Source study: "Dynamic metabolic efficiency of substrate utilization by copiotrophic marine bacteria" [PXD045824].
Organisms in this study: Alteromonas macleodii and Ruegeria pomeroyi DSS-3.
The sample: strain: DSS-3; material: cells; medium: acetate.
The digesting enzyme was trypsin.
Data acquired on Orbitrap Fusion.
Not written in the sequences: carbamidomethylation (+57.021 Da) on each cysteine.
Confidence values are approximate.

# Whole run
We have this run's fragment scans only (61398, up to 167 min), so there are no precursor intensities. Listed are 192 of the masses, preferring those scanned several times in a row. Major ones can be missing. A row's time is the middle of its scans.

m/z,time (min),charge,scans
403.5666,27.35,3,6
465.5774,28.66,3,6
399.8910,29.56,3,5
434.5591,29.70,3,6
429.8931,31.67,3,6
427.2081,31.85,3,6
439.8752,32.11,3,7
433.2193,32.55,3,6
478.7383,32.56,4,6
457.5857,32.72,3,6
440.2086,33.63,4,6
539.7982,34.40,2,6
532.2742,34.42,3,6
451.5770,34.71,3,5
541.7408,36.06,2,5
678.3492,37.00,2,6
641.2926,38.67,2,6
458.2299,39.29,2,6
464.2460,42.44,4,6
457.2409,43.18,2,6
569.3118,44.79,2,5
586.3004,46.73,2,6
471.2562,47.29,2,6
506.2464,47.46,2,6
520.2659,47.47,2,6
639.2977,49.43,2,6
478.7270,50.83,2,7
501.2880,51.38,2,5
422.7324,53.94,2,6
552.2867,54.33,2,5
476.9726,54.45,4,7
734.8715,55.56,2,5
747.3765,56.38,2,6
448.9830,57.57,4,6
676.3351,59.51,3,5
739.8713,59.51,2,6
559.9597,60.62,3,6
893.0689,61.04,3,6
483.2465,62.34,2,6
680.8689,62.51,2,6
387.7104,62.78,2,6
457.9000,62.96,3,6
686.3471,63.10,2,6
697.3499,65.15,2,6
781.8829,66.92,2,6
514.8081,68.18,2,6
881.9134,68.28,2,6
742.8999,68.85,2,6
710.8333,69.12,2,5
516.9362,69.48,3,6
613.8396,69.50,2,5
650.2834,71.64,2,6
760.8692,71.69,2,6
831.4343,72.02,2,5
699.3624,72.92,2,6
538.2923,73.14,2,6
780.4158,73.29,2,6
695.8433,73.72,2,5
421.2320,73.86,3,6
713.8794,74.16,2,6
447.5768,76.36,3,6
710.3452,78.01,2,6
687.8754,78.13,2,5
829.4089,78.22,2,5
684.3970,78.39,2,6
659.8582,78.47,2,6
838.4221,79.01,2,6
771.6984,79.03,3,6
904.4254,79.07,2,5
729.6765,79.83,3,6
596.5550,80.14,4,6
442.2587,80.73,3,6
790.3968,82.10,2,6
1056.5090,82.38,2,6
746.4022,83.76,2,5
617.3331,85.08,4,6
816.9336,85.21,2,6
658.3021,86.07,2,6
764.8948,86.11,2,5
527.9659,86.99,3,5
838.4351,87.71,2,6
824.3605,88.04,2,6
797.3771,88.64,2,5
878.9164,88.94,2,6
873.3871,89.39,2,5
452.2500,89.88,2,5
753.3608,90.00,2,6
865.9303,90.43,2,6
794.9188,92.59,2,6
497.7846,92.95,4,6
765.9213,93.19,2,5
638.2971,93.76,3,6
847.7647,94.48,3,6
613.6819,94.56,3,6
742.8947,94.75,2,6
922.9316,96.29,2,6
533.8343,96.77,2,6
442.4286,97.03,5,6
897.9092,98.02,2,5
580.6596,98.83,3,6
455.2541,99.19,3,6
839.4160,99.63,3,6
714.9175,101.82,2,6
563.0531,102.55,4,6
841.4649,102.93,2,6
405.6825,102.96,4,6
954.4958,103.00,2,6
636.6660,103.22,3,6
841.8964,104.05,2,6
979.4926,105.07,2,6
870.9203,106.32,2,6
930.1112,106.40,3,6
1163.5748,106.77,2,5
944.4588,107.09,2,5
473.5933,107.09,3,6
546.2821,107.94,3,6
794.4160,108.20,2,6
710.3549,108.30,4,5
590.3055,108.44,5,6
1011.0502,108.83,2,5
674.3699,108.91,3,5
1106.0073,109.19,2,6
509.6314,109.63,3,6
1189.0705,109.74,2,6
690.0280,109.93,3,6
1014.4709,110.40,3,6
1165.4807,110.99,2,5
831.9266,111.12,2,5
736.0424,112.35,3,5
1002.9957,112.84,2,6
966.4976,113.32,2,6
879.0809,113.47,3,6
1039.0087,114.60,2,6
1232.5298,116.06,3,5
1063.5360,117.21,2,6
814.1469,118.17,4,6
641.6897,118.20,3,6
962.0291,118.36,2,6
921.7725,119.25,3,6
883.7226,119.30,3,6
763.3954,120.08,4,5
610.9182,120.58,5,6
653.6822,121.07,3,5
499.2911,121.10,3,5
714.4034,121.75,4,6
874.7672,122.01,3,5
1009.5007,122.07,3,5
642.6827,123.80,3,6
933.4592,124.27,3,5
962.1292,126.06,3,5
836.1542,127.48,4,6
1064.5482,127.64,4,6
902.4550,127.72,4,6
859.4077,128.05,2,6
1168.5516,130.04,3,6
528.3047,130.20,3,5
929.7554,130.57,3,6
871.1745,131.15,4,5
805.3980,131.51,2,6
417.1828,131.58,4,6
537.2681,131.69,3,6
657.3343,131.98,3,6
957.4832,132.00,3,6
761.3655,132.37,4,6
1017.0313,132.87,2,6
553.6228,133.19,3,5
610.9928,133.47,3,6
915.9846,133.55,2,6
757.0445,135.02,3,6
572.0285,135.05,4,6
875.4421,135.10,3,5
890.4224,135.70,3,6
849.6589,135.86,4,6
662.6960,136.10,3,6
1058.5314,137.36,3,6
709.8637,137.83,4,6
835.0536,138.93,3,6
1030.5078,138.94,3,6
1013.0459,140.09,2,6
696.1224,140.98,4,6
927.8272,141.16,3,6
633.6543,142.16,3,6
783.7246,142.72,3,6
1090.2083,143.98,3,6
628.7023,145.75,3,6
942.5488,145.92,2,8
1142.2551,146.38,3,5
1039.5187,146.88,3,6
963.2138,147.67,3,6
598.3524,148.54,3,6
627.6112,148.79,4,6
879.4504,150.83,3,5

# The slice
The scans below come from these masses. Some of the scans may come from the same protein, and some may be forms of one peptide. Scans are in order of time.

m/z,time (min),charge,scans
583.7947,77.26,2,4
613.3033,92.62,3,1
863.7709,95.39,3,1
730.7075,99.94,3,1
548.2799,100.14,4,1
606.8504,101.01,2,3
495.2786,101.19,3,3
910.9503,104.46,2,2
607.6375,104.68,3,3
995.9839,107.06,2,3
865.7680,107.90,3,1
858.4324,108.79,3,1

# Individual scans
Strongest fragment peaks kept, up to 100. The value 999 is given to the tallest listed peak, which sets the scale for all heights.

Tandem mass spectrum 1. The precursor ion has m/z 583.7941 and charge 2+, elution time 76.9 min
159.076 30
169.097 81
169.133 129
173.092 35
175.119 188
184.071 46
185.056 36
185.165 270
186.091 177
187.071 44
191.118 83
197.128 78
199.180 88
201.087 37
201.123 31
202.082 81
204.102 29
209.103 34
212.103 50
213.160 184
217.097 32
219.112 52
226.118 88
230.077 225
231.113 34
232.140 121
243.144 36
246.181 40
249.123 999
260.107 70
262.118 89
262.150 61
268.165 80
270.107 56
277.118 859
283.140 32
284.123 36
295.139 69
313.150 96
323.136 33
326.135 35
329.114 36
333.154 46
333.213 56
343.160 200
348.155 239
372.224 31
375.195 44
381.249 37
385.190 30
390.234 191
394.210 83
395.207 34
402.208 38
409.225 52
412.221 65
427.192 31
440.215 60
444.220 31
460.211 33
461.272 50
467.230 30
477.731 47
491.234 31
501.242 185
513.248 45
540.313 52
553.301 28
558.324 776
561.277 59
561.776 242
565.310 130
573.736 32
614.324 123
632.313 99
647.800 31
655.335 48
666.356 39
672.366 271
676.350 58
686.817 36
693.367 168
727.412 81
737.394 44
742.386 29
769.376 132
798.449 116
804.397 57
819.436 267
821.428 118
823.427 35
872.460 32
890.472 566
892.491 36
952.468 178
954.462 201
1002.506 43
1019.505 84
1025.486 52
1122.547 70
Possible sequences: {"FEAFNPAGSVK": "very strong, 99%"}
Peak annotations: {"y2": 246.181, "y3": 333.213, "y4": 390.234, "y5": 461.272, "y6": 558.324, "y7": 672.366, "y8": 819.436, "y9": 890.472, "y10": 1019.505, "b2": 277.118, "b3": 348.155, "y4-H2O": 372.224, "y6-H2O": 540.313, "y7-NH3": 655.335, "y9-H2O": 872.460, "a2": 249.123, "internal PA": 169.097, "internal EA-CO": 173.092, "internal AF-CO": 191.118, "internal EA": 201.087, "internal NP": 212.103, "internal AF": 219.112, "internal PAG": 226.118, "internal FN": 262.118, "internal NPA": 283.140, "internal PAGS": 313.150, "internal AFN": 333.154, "internal PAGSV": 412.221}
Apparently also in the isolation window: LVMQQGVFSR/2 at m/z 582.81, with y1 175.119, b2 213.160, y2 262.150, y5 565.310, y6 693.367, y7 821.428, y8 952.468

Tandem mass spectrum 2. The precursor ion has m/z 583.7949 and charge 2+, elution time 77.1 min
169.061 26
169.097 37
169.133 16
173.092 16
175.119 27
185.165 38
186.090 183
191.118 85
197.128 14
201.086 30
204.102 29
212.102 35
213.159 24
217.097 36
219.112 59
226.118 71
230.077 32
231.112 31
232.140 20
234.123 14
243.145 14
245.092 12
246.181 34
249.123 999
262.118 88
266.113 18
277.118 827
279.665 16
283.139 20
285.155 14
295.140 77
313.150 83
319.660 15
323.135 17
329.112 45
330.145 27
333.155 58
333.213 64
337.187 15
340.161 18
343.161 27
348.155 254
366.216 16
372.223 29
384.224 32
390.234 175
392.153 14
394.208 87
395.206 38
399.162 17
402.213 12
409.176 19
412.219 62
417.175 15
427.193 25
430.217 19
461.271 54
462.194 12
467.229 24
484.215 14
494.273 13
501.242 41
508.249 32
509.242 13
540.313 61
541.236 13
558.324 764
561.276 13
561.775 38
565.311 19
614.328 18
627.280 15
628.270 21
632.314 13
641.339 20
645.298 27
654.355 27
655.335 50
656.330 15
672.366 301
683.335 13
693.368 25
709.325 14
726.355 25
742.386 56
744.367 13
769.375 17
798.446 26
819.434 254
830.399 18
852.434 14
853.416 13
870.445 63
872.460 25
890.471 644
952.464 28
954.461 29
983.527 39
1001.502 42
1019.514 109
The same precursor as scan 1 and at about the same time. Recurring here: that scan's y3, y4, y5, y6, y7, y8, y9 and y10.
Possible sequences: {"FEAFNPAGSVK": "very strong, 99%"}
Peak annotations: {"y2": 246.181, "y3": 333.213, "y4": 390.234, "y5": 461.271, "y6": 558.324, "y6++": 279.665, "y7": 672.366, "y8": 819.434, "y9": 890.471, "y10": 1019.514, "b2": 277.118, "b3": 348.155, "y4-H2O": 372.223, "y6-H2O": 540.313, "y7-H2O": 654.355, "y7-NH3": 655.335, "y9-H2O": 872.460, "y10-H2O": 1001.502, "b3-H2O": 330.145, "a2": 249.123, "internal PA": 169.097, "internal EA-CO": 173.092, "internal AF-CO": 191.118, "internal EA": 201.086, "internal NP": 212.102, "internal AF": 219.112, "internal PAG": 226.118, "internal FN-CO": 234.123, "internal FN": 262.118, "internal NPA": 283.139, "internal PAGS": 313.150, "internal AFN": 333.155, "internal NPAG": 340.161, "internal PAGSV": 412.219, "internal EAFN": 462.194}

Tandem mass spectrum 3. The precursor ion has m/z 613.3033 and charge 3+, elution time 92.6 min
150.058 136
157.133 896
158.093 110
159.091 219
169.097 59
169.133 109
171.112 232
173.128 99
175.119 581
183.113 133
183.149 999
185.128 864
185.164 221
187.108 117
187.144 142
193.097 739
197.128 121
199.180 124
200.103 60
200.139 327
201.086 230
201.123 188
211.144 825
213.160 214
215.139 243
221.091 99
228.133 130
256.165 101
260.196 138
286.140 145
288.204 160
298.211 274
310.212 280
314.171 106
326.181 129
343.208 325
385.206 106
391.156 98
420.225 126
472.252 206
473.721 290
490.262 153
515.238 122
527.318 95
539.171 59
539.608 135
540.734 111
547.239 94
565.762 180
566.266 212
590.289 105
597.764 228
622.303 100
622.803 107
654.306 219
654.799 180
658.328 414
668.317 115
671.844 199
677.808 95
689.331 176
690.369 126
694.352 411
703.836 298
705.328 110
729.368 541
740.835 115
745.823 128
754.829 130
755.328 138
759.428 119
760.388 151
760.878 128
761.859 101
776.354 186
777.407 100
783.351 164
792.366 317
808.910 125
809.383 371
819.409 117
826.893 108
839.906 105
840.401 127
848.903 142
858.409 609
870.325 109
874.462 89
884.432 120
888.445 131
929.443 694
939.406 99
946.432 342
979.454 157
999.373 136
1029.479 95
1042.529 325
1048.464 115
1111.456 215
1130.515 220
Possible sequences: {"GYPLVITM(ox)HDGFSVER with an M+1 precursor": "very strong, 99%"}
Peak annotations: {"y1": 175.119, "y4": 490.262, "y6": 694.352, "y7": 809.383, "y8": 946.432, "y8++": 473.721, "y9++": 547.239, "y10++": 597.764, "y11++": 654.306, "y12++": 703.836, "y13++": 760.388, "y14++": 808.910, "y14+++": 539.608, "b2": 221.091, "y1-NH3": 158.093, "y4-H2O": 472.252, "y9-CH4SO": 1029.479, "y9-CH4SO++": 515.238, "y10-CH4SO": 1130.515, "y10-CH4SO++": 565.762, "y11-CH4SO++": 622.303, "y12-CH4SO++": 671.844, "a2": 193.097, "internal PLV": 310.212, "y10-CH4SO++ 13C": 566.266, "y11-CH4SO++ 13C": 622.803}

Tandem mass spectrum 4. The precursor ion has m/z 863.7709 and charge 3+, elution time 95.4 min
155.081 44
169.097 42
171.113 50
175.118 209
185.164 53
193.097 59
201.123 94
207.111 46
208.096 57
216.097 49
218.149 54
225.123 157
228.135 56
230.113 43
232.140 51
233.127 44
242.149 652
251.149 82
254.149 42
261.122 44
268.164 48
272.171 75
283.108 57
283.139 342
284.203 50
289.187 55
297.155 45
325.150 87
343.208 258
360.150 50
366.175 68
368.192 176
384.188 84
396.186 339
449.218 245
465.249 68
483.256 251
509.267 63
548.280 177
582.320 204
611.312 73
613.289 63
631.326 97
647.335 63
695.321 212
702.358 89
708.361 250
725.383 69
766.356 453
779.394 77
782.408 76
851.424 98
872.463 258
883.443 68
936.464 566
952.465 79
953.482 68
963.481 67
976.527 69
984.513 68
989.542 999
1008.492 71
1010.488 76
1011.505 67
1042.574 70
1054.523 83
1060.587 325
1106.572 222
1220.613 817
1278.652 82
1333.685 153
Possible sequences: {"LQPGQTVVEATSGNTGIGLAM(ox)VCAAK": "strong, 90%"}
Peak annotations: {"y2": 218.149, "y3": 289.187, "y4": 449.218, "y5": 548.280, "y6": 695.321, "y7": 766.356, "y9": 936.464, "y11": 1106.572, "b2": 242.149, "y2-NH3": 201.123, "y6-CH4SO": 631.326, "y7-CH4SO": 702.358, "y9-CH4SO": 872.463, "y11-CH4SO": 1042.574, "b2-NH3": 225.123, "internal GIG": 228.135, "internal QPG": 283.139, "internal TSGN": 360.150, "internal PGQT": 384.188, "internal PGQTV": 483.256, "internal PGQTVV": 582.320}

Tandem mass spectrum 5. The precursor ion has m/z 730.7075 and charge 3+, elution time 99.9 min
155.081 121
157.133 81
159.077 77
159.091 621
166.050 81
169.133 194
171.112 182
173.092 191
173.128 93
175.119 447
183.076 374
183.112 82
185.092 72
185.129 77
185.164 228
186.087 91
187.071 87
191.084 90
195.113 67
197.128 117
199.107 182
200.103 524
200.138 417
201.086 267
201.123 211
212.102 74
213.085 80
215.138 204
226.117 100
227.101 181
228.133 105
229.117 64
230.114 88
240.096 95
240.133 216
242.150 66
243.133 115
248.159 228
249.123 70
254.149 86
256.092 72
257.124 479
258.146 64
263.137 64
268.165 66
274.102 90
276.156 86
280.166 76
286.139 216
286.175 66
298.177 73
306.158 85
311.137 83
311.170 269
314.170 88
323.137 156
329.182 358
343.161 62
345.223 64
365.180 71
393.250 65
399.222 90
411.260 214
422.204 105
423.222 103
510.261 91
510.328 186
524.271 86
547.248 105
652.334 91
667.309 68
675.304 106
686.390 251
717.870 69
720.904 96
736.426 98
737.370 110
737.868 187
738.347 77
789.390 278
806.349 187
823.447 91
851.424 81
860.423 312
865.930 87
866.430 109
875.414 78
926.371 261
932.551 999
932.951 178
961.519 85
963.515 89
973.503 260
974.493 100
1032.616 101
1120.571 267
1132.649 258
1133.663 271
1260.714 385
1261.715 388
Possible sequences: {"AKELAEANGWFLAHQFETK": "strong, 90%"}
Peak annotations: {"y2": 248.159, "y4": 524.271, "y5": 652.334, "y6": 789.390, "y7": 860.423, "y8": 973.503, "y9": 1120.571, "b2": 200.138, "b3": 329.182, "y7-NH3++": 422.204, "y15-H2O++": 865.930, "b2-NH3": 183.112, "b3-H2O": 311.170, "b9-H2O": 866.430, "internal ELA": 314.170, "Imm-W": 159.091}

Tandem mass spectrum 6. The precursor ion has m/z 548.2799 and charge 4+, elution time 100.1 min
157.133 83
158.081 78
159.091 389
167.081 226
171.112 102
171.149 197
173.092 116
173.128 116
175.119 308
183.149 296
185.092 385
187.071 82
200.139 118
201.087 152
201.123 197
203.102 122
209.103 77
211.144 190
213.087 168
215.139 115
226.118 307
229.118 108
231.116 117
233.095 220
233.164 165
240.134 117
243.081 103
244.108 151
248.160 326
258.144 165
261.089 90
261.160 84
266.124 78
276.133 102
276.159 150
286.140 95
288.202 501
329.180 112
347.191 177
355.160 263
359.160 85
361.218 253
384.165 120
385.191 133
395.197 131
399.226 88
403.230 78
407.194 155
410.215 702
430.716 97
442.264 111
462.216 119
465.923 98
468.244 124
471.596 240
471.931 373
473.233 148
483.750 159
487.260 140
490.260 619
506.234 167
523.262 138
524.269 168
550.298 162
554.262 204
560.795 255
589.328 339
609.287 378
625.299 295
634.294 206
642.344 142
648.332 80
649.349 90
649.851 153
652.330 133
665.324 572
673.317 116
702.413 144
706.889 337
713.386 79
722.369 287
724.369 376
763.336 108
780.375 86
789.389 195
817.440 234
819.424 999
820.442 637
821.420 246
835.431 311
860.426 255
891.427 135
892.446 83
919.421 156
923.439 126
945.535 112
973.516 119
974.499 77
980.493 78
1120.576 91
Same neutral mass as scan 5, in a different charge state and at about the same time. Shared peaks include scan 5's b3, y2, y4, y5, y6, y7, y8 and y9.
Possible sequences: {"AKELAEANGWFLAHQFETK": "strong, 90%"}
Peak annotations: {"y2": 248.160, "y4": 524.269, "y5": 652.330, "y6": 789.389, "y6++": 395.197, "y7": 860.426, "y7++": 430.716, "y8": 973.516, "y8++": 487.260, "y9": 1120.576, "y9++": 560.795, "b2": 200.139, "b3": 329.180, "b4": 442.264, "b6": 642.344, "b7": 713.386, "Imm-W": 159.091}
Apparently also in the isolation window: ETPQEIKDLVESVR/3 at m/z 548.29, with y1 175.119, y3 361.218, y4 490.260, y5 589.328, y6 702.413, y7 817.440, y8 945.535

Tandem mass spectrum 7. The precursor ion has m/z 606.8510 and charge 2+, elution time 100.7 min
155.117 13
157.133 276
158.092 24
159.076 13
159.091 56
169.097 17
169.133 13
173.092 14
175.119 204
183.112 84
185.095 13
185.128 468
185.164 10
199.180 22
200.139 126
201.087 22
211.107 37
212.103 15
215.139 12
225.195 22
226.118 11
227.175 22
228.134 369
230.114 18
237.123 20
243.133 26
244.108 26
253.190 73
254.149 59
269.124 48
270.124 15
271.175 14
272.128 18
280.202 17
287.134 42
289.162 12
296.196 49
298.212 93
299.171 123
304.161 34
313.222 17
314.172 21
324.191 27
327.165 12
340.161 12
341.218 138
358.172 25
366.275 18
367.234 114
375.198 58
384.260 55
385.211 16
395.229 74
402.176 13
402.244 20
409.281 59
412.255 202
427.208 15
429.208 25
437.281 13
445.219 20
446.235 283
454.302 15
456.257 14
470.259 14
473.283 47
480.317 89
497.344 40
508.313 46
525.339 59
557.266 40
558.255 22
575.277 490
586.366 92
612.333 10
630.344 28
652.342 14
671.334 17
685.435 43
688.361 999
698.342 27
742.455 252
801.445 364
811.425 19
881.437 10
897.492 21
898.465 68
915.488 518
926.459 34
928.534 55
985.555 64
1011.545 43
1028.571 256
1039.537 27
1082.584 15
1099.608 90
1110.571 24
Possible sequences: {"LALNIIEAAER": "very strong, 99%"}
Peak annotations: {"y1": 175.119, "y2": 304.161, "y3": 375.198, "y4": 446.235, "y5": 575.277, "y6": 688.361, "y7": 801.445, "y8": 915.488, "y9": 1028.571, "y10": 1099.608, "b2": 185.128, "b3": 298.212, "b4": 412.255, "b5": 525.339, "y1-NH3": 158.092, "y2-NH3": 287.134, "y3-NH3": 358.172, "y4-NH3": 429.208, "y5-H2O": 557.266, "y5-NH3": 558.255, "y6-NH3": 671.334, "y8-NH3": 898.465, "y9-NH3": 1011.545, "y10-NH3": 1082.584, "b3-H2O": 280.202, "b4-NH3": 395.229, "b5-NH3": 508.313, "a2": 157.133, "a4": 384.260, "a5": 497.344, "internal EA-CO": 173.092, "internal II-CO": 199.180, "internal LN-CO": 200.139, "internal EA": 201.087, "internal IE-CO": 215.139, "internal II": 227.175, "internal LN": 228.134, "internal IE": 243.133, "internal ALN": 299.171, "internal IEA": 314.172, "internal LNI": 341.218, "internal LNII": 454.302, "internal NIIE": 470.259}

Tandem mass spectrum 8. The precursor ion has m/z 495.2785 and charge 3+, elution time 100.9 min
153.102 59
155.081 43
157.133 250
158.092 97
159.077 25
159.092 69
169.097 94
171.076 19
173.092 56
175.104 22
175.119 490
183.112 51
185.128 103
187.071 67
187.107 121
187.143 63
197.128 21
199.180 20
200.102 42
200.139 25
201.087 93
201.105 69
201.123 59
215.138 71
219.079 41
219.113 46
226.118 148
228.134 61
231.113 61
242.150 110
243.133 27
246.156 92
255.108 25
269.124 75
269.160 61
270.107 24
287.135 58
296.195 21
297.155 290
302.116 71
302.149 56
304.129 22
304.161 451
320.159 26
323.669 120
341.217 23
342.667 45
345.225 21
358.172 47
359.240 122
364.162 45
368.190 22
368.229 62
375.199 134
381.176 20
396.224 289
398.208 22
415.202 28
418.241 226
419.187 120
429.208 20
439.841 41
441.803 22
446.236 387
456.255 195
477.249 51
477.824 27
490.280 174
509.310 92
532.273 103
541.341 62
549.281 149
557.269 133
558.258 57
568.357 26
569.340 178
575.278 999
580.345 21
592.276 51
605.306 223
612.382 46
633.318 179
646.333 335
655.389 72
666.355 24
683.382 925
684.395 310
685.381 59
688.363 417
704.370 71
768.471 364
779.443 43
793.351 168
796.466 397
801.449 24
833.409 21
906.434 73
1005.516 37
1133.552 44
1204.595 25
Relative to scan 7, this peptide measures about 271.13 Da heavier. Recurring here: that scan's y1, y2, y3, y4, y5, y6 and y7. Shifted by that mass: that scan's b2 to 456.255 (b4 here), b3 to 569.340 (b5 here), b4 to 683.382 (b6 here), b5 to 796.466 (b7 here).
Possible sequences: {"DRLALNIIEAAER": "very strong, 99%"}
Peak annotations: {"y1": 175.119, "y2": 304.161, "y3": 375.199, "y4": 446.236, "y5": 575.278, "y6": 688.363, "y7": 801.449, "b4": 456.255, "b5": 569.340, "b6": 683.382, "b7": 796.466, "y1-NH3": 158.092, "y2-NH3": 287.135, "y3-NH3": 358.172, "y4-NH3": 429.208, "y5-H2O": 557.269, "b2-NH3": 255.108, "b3-NH3": 368.190, "b6-NH3": 666.355, "b7-NH3": 779.443, "a5": 541.341, "a6": 655.389, "a7": 768.471, "internal EA-CO": 173.092, "internal LN-CO": 200.139, "internal EA": 201.087, "internal IE-CO": 215.138, "internal LN": 228.134, "internal IE": 243.133, "internal LNI": 341.217}
Apparently also in the isolation window: ALPAGAVLCTLDER/3 at m/z 495.93, with b2 185.128, y3 419.187, y4 532.273, b7 580.345, y5 633.318, y6 793.351, y7 906.434, y11 1204.595

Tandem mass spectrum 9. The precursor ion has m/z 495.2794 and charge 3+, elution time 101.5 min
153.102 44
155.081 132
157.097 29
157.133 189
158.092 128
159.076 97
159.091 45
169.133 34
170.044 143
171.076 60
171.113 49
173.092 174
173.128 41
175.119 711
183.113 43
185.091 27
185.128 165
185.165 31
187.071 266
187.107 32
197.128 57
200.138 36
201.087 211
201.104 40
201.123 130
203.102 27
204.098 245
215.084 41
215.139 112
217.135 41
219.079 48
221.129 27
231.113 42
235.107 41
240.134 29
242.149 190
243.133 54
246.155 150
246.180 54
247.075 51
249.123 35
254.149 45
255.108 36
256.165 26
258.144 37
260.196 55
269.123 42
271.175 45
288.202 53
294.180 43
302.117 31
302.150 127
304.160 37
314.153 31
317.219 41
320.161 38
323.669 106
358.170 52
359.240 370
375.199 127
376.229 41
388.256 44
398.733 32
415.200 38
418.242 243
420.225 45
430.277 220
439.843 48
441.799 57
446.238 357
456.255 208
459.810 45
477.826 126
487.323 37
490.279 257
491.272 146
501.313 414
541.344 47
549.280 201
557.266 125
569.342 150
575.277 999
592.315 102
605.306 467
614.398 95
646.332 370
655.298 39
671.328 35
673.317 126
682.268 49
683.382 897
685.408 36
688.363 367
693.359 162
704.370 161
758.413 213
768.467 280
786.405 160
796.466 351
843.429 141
Same precursor as scan 8. Shared peaks include that scan's b6, b7, y1, y2, y3, y4, y5 and y6.
Possible sequences: {"DRLALNIIEAAER": "very strong, 99%"}
Peak annotations: {"y1": 175.119, "y2": 304.160, "y3": 375.199, "y4": 446.238, "y5": 575.277, "y6": 688.363, "b4": 456.255, "b5": 569.342, "b6": 683.382, "b7": 796.466, "b7++": 398.733, "y1-NH3": 158.092, "y3-NH3": 358.170, "y5-H2O": 557.266, "y6-NH3": 671.328, "b2-NH3": 255.108, "a5": 541.344, "a7": 768.467}

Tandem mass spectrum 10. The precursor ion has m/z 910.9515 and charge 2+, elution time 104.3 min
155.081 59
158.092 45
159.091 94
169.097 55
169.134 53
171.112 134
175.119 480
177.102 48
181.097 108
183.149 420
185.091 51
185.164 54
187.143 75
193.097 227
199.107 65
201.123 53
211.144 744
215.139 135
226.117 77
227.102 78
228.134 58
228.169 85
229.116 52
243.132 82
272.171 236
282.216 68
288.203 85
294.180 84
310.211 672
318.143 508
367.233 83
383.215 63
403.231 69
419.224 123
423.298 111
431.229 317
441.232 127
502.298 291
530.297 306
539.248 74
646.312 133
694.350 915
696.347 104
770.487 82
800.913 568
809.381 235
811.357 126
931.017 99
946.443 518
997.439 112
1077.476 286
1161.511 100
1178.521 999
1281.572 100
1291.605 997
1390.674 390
Possible sequences: {"GYPLVITMHDGFSVER": "very strong, 99%"}
Peak annotations: {"y1": 175.119, "y3": 403.231, "y6": 694.350, "y7": 809.381, "y8": 946.443, "y9": 1077.476, "y9++": 539.248, "y10": 1178.521, "y11": 1291.605, "y11++": 646.312, "y12": 1390.674, "y14++": 800.913, "b3": 318.143, "b4": 431.229, "b5": 530.297, "y1-NH3": 158.092, "y10-NH3": 1161.511, "a2": 193.097, "a5": 502.298, "internal PL-CO": 183.149, "internal IT-CO": 187.143, "internal VE-CO": 201.123, "internal PL": 211.144, "internal IT": 215.139, "internal VE": 229.116, "internal PLV": 310.211, "internal PLVI": 423.298}

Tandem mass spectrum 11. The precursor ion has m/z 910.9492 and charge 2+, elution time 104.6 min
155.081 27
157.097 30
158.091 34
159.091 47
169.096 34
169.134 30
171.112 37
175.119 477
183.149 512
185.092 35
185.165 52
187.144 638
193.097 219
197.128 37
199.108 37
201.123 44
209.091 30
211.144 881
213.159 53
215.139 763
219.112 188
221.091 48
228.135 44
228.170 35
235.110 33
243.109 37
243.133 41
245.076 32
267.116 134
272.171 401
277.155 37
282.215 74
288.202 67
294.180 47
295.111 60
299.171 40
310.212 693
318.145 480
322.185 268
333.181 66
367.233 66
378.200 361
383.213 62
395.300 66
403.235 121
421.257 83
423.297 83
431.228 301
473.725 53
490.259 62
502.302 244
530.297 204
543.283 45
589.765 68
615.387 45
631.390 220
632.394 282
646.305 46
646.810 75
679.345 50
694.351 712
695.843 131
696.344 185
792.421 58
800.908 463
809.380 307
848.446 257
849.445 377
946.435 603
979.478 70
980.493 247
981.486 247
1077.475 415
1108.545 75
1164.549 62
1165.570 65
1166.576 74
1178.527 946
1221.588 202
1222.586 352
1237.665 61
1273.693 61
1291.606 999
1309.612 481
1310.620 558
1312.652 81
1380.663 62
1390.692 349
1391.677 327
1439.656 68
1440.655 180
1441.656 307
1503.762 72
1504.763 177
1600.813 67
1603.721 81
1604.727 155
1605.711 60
The same precursor as scan 10 and at about the same time. The peaks in common include that scan's y7, y8, y9, y10, y11, y11++, y12 and y14++.
Possible sequences: {"GYPLVITMHDGFSVER": "very strong, 99%"}
Peak annotations: {"y1": 175.119, "y3": 403.235, "y4": 490.259, "y6": 694.351, "y7": 809.380, "y8": 946.435, "y8++": 473.725, "y9": 1077.475, "y10": 1178.527, "y10++": 589.765, "y11": 1291.606, "y11++": 646.305, "y12": 1390.692, "y12++": 695.843, "y13": 1503.762, "y14": 1600.813, "y14++": 800.908, "b2": 221.091, "b3": 318.145, "b4": 431.228, "b5": 530.297, "y1-NH3": 158.091, "b11-H2O": 1166.576, "a2": 193.097, "a5": 502.302, "internal PLV": 310.212, "internal PLVI": 423.297, "y12++ 13C": 696.344}

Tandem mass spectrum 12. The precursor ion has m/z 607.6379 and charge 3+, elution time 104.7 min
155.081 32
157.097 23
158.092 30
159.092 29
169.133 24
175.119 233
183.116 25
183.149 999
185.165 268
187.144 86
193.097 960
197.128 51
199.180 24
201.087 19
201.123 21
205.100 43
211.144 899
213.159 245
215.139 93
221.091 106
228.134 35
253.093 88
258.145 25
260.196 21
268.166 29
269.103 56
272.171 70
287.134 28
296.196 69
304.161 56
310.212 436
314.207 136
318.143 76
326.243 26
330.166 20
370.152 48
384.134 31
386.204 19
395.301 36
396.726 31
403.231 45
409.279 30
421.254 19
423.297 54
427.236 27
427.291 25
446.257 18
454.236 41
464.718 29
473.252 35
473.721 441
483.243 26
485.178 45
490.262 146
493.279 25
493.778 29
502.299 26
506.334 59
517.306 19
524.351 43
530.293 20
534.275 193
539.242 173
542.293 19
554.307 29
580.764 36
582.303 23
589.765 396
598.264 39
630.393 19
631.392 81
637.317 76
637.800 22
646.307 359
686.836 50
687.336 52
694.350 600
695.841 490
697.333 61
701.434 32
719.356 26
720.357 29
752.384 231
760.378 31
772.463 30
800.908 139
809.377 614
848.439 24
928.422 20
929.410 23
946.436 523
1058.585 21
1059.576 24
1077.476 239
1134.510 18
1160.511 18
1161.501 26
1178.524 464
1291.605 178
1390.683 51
Same neutral mass as scan 10, in a different charge state and at about the same time. Recurring here: scan 10's y8, y9, y9++, y10, y11, y11++, y12 and y14++.
Possible sequences: {"GYPLVITMHDGFSVER": "very strong, 99%"}
Peak annotations: {"y1": 175.119, "y2": 304.161, "y3": 403.231, "y4": 490.262, "y6": 694.350, "y7": 809.377, "y8": 946.436, "y8++": 473.721, "y9": 1077.476, "y9++": 539.242, "y10": 1178.524, "y10++": 589.765, "y11": 1291.605, "y11++": 646.307, "y12": 1390.683, "y12++": 695.841, "y13++": 752.384, "y14++": 800.908, "y14+++": 534.275, "b2": 221.091, "b3": 318.143, "b5": 530.293, "y1-NH3": 158.092, "y2-NH3": 287.134, "y3-NH3": 386.204, "y8-H2O": 928.422, "y8-NH3": 929.410, "y8-H2O++": 464.718, "y10-H2O": 1160.511, "y10-NH3": 1161.501, "y10-H2O++": 580.764, "y11-NH3++": 637.800, "y12-H2O++": 686.836, "a2": 193.097, "a5": 502.299, "internal PL-CO": 183.149, "internal LV-CO": 185.165, "internal IT-CO": 187.144, "internal IT-H2O": 197.128, "internal PL": 211.144, "internal LV": 213.159, "internal IT": 215.139, "internal HD": 253.093, "internal VIT-H2O": 296.196, "internal PLV": 310.212, "internal VIT": 314.207, "internal LVI": 326.243, "internal TMH": 370.152, "internal MHD": 384.134, "internal PLVI": 423.297, "internal LVIT": 427.291, "internal TMHD": 485.178, "y12-H2O++ 13C": 687.336}

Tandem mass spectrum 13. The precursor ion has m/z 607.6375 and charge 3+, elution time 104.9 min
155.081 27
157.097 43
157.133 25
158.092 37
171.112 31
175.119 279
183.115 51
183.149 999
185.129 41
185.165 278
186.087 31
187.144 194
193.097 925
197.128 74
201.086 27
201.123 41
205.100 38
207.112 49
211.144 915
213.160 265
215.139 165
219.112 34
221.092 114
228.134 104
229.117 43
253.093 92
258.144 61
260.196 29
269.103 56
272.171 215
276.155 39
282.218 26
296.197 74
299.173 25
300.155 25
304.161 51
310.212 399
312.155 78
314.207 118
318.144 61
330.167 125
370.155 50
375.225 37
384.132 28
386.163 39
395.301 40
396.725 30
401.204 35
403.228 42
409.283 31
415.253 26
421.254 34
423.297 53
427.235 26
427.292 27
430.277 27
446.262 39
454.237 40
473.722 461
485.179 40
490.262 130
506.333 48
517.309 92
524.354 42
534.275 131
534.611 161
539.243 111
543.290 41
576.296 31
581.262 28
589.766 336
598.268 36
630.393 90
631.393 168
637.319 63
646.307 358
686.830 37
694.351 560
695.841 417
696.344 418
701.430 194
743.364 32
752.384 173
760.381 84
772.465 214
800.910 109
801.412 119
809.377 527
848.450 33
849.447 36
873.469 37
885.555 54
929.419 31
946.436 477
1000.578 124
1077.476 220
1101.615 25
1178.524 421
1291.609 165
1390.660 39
The same precursor as scan 12 and at about the same time. The peaks in common include that scan's y10, y10++, y11, y11++, y12++, y13++, y14++ and y14+++.
Possible sequences: {"GYPLVITMHDGFSVER": "very strong, 99%"}
Peak annotations: {"y1": 175.119, "y2": 304.161, "y3": 403.228, "y4": 490.262, "y6": 694.351, "y7": 809.377, "y8": 946.436, "y8++": 473.722, "y9": 1077.476, "y9++": 539.243, "y10": 1178.524, "y10++": 589.766, "y11": 1291.609, "y11++": 646.307, "y12++": 695.841, "y13++": 752.384, "y14++": 800.910, "y14+++": 534.275, "b2": 221.092, "b3": 318.144, "y1-NH3": 158.092, "y12-H2O++": 686.830, "a2": 193.097, "internal PL-CO": 183.149, "internal LV-CO": 185.165, "internal IT-CO": 187.144, "internal IT-H2O": 197.128, "internal VE-CO": 201.123, "internal PL": 211.144, "internal LV": 213.160, "internal IT": 215.139, "internal VE": 229.117, "internal HD": 253.093, "internal VIT-H2O": 296.197, "internal PLV": 310.212, "internal VIT": 314.207, "internal TMH": 370.155, "internal MHD": 384.132, "internal PLVI": 423.297, "internal LVIT": 427.292, "internal TMHD": 485.179, "y14+++ 13C": 534.611, "y12++ 13C": 696.344, "y14++ 13C": 801.412}

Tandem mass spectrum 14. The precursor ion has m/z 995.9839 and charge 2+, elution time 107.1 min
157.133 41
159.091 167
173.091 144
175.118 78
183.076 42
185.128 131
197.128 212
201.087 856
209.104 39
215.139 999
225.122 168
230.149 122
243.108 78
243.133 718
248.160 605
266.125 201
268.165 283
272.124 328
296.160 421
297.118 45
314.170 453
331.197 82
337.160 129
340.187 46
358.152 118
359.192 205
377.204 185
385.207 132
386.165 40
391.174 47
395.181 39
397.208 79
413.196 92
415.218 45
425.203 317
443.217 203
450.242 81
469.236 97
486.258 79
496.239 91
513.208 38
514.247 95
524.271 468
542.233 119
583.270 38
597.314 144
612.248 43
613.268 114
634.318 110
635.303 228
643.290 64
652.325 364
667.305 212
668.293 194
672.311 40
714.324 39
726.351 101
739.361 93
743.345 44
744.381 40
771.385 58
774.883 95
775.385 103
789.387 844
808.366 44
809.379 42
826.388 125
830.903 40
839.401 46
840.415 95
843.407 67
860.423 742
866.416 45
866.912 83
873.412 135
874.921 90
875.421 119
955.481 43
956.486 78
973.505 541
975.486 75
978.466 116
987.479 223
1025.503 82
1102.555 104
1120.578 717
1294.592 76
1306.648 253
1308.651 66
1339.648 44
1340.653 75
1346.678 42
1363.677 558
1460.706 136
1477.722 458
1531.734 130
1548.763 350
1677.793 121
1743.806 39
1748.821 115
Compared with scan 6, this peptide measures about 199.14 Da lighter. The peaks in common include scan 6's y2, y4, y5, y6, y7, y8 and y9. Shifted by that mass: that scan's b4 to 243.133 (b2 here), b6 to 443.217 (b4 here), b7 to 514.247 (b5 here).
Possible sequences: {"ELAEANGWFLAHQFETK": "very strong, 99%"}
Peak annotations: {"y2": 248.160, "y3": 377.204, "y4": 524.271, "y5": 652.325, "y6": 789.387, "y7": 860.423, "y8": 973.505, "y9": 1120.578, "y10": 1306.648, "y11": 1363.677, "y12": 1477.722, "y12++": 739.361, "y13": 1548.763, "y13++": 774.883, "y14": 1677.793, "y14++": 839.401, "y15": 1748.821, "y15++": 874.921, "b2": 243.133, "b3": 314.170, "b4": 443.217, "b5": 514.247, "b12": 1339.648, "b15": 1743.806, "y2-H2O": 230.149, "y3-H2O": 359.192, "y5-H2O": 634.318, "y5-NH3": 635.303, "y6-H2O": 771.385, "y7-NH3": 843.407, "y8-NH3": 956.486, "y9-H2O": 1102.555, "y12-NH3": 1460.706, "y13-NH3": 1531.734, "y15-NH3++": 866.416, "b2-H2O": 225.122, "b3-H2O": 296.160, "b4-H2O": 425.203, "b5-H2O": 496.239, "b7-H2O": 667.305, "b7-NH3": 668.293, "a2": 215.139, "a4": 415.218, "precursor-NH3++": 987.479, "internal LA-CO": 157.133, "internal AE-CO": 173.091, "internal AE-H2O": 183.076, "internal LA": 185.128, "internal AE": 201.087, "internal AH": 209.104, "internal ANG": 243.108, "internal HQ": 266.125, "internal AEA": 272.124, "internal AHQ": 337.160, "internal NGW": 358.152, "internal LAEA": 385.207, "internal AEAN": 386.165, "internal GWF": 391.174, "internal LAHQ": 450.242, "internal HQFE": 542.233, "Imm-W": 159.091, "y13++ 13C": 775.385, "y15-NH3++ 13C": 866.912, "y15++ 13C": 875.421}

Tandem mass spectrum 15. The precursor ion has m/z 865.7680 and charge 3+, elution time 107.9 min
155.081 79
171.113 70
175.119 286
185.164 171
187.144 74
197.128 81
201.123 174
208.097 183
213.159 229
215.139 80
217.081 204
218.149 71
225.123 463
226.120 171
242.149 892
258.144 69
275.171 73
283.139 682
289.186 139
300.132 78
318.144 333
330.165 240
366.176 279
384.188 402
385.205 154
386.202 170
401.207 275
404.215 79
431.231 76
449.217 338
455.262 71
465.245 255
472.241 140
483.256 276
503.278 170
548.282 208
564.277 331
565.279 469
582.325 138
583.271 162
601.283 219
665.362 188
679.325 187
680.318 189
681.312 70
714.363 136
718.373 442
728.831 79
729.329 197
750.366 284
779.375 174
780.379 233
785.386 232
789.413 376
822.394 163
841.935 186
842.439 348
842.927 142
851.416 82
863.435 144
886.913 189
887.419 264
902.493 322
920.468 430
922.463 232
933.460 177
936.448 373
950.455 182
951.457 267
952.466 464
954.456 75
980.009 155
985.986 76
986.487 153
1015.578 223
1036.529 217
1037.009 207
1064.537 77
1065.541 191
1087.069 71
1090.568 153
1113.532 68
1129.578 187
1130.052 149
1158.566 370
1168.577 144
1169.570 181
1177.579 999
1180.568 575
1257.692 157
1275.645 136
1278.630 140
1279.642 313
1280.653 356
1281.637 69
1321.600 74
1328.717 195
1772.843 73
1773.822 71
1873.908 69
Against scan 4, this peptide measures about 5.99 Da heavier. The peaks in common include that scan's b2, y2, y3, y4 and y5.
Possible sequences: {"LQPGQTVVEATSGNTGIGLAMVCAAK plus a sodium ion in place of a proton (+21.982 Da), site not determined": "strong, 90%"}
Peak annotations: {"y2": 218.149, "y3": 289.186, "y4": 449.217, "y5": 548.282, "y6": 679.325, "y7": 750.366, "y8": 863.435, "y9": 920.468, "y11": 1090.568, "y18": 1772.843, "y18++": 886.913, "y19++": 936.448, "y20++": 985.986, "y21++": 1036.529, "y24++": 1177.579, "y24+++": 785.386, "b2": 242.149, "y2-NH3": 201.123, "y24-H2O++": 1168.577, "b2-NH3": 225.123, "internal QPG": 283.139, "internal PGQT": 384.188, "internal GQTV": 386.202, "internal PGQTV": 483.256, "internal PGQTVV": 582.325, "y18++ 13C": 887.419, "y20++ 13C": 986.487}

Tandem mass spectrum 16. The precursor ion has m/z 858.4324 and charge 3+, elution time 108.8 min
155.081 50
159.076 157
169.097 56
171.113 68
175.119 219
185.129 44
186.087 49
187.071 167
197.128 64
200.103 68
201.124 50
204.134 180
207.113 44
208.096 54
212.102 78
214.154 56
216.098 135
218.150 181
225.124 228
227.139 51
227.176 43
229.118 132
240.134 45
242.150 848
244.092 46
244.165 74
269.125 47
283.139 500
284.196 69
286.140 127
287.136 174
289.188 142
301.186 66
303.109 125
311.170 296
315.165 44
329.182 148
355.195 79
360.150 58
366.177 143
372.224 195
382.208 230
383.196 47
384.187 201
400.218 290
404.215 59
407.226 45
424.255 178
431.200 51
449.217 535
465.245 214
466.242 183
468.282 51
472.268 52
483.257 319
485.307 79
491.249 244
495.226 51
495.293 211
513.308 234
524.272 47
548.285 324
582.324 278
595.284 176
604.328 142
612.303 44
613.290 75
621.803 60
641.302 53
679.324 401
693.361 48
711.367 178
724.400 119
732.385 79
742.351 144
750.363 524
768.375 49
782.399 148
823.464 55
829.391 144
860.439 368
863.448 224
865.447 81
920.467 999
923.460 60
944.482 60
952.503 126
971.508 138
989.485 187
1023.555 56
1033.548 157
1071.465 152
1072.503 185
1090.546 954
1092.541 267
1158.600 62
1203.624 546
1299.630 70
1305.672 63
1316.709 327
Relative to scan 4, this peptide measures about 16.02 Da lighter. Shared peaks include scan 4's b2, y2, y3, y4 and y5. Moved by the same mass: scan 4's y9 to 920.467.
Possible sequences: {"LQPGQTVVEATSGNTGIGLAMVCAAK": "strong, 90%"}
Peak annotations: {"y2": 218.150, "y3": 289.188, "y4": 449.217, "y5": 548.285, "y6": 679.324, "y7": 750.363, "y8": 863.448, "y9": 920.467, "y10": 1033.548, "y13": 1305.672, "b2": 242.150, "b7": 724.400, "b8": 823.464, "b9": 952.503, "b10": 1023.555, "y2-NH3": 201.124, "b2-NH3": 225.124, "a2": 214.154, "internal GQT-H2O": 269.125, "internal QPG": 283.139, "internal IGL": 284.196, "internal GQT": 287.136, "internal CAA": 303.109, "internal QTV-H2O": 311.170, "internal QTV": 329.182, "internal TSGN": 360.150, "internal PGQT": 384.187, "internal PGQTV": 483.257, "internal PGQTVV": 582.324}

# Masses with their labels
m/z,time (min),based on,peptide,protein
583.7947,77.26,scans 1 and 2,FEAFNPAGSVK,cysK
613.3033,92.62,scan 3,GYPLVITM(ox)HDGFSVER with an M+1 precursor,cysK
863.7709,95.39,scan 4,LQPGQTVVEATSGNTGIGLAM(ox)VCAAK,cysK
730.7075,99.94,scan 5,AKELAEANGWFLAHQFETK,cysK
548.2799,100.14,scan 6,AKELAEANGWFLAHQFETK,cysK
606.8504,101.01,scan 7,LALNIIEAAER,cysK
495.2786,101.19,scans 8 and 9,DRLALNIIEAAER,cysK
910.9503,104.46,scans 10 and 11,GYPLVITMHDGFSVER,cysK
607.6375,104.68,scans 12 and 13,GYPLVITMHDGFSVER,cysK
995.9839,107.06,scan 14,ELAEANGWFLAHQFETK,cysK
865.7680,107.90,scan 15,LQPGQTVVEATSGNTGIGLAMVCAAK + a sodium ion in place of a proton (+21.982 Da) (site open),cysK
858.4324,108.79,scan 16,LQPGQTVVEATSGNTGIGLAMVCAAK,cysK

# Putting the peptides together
- Scans 1, 2, 3, 4, 5, 6, 7, 8, 9, 10, 11, 12, 13, 14, 15 and 16: 7 peptides of Cysteine synthase B (cysK, Q5LR83). These scans cover residues 41-64, 68-109 and 136-154 of its 354 residues.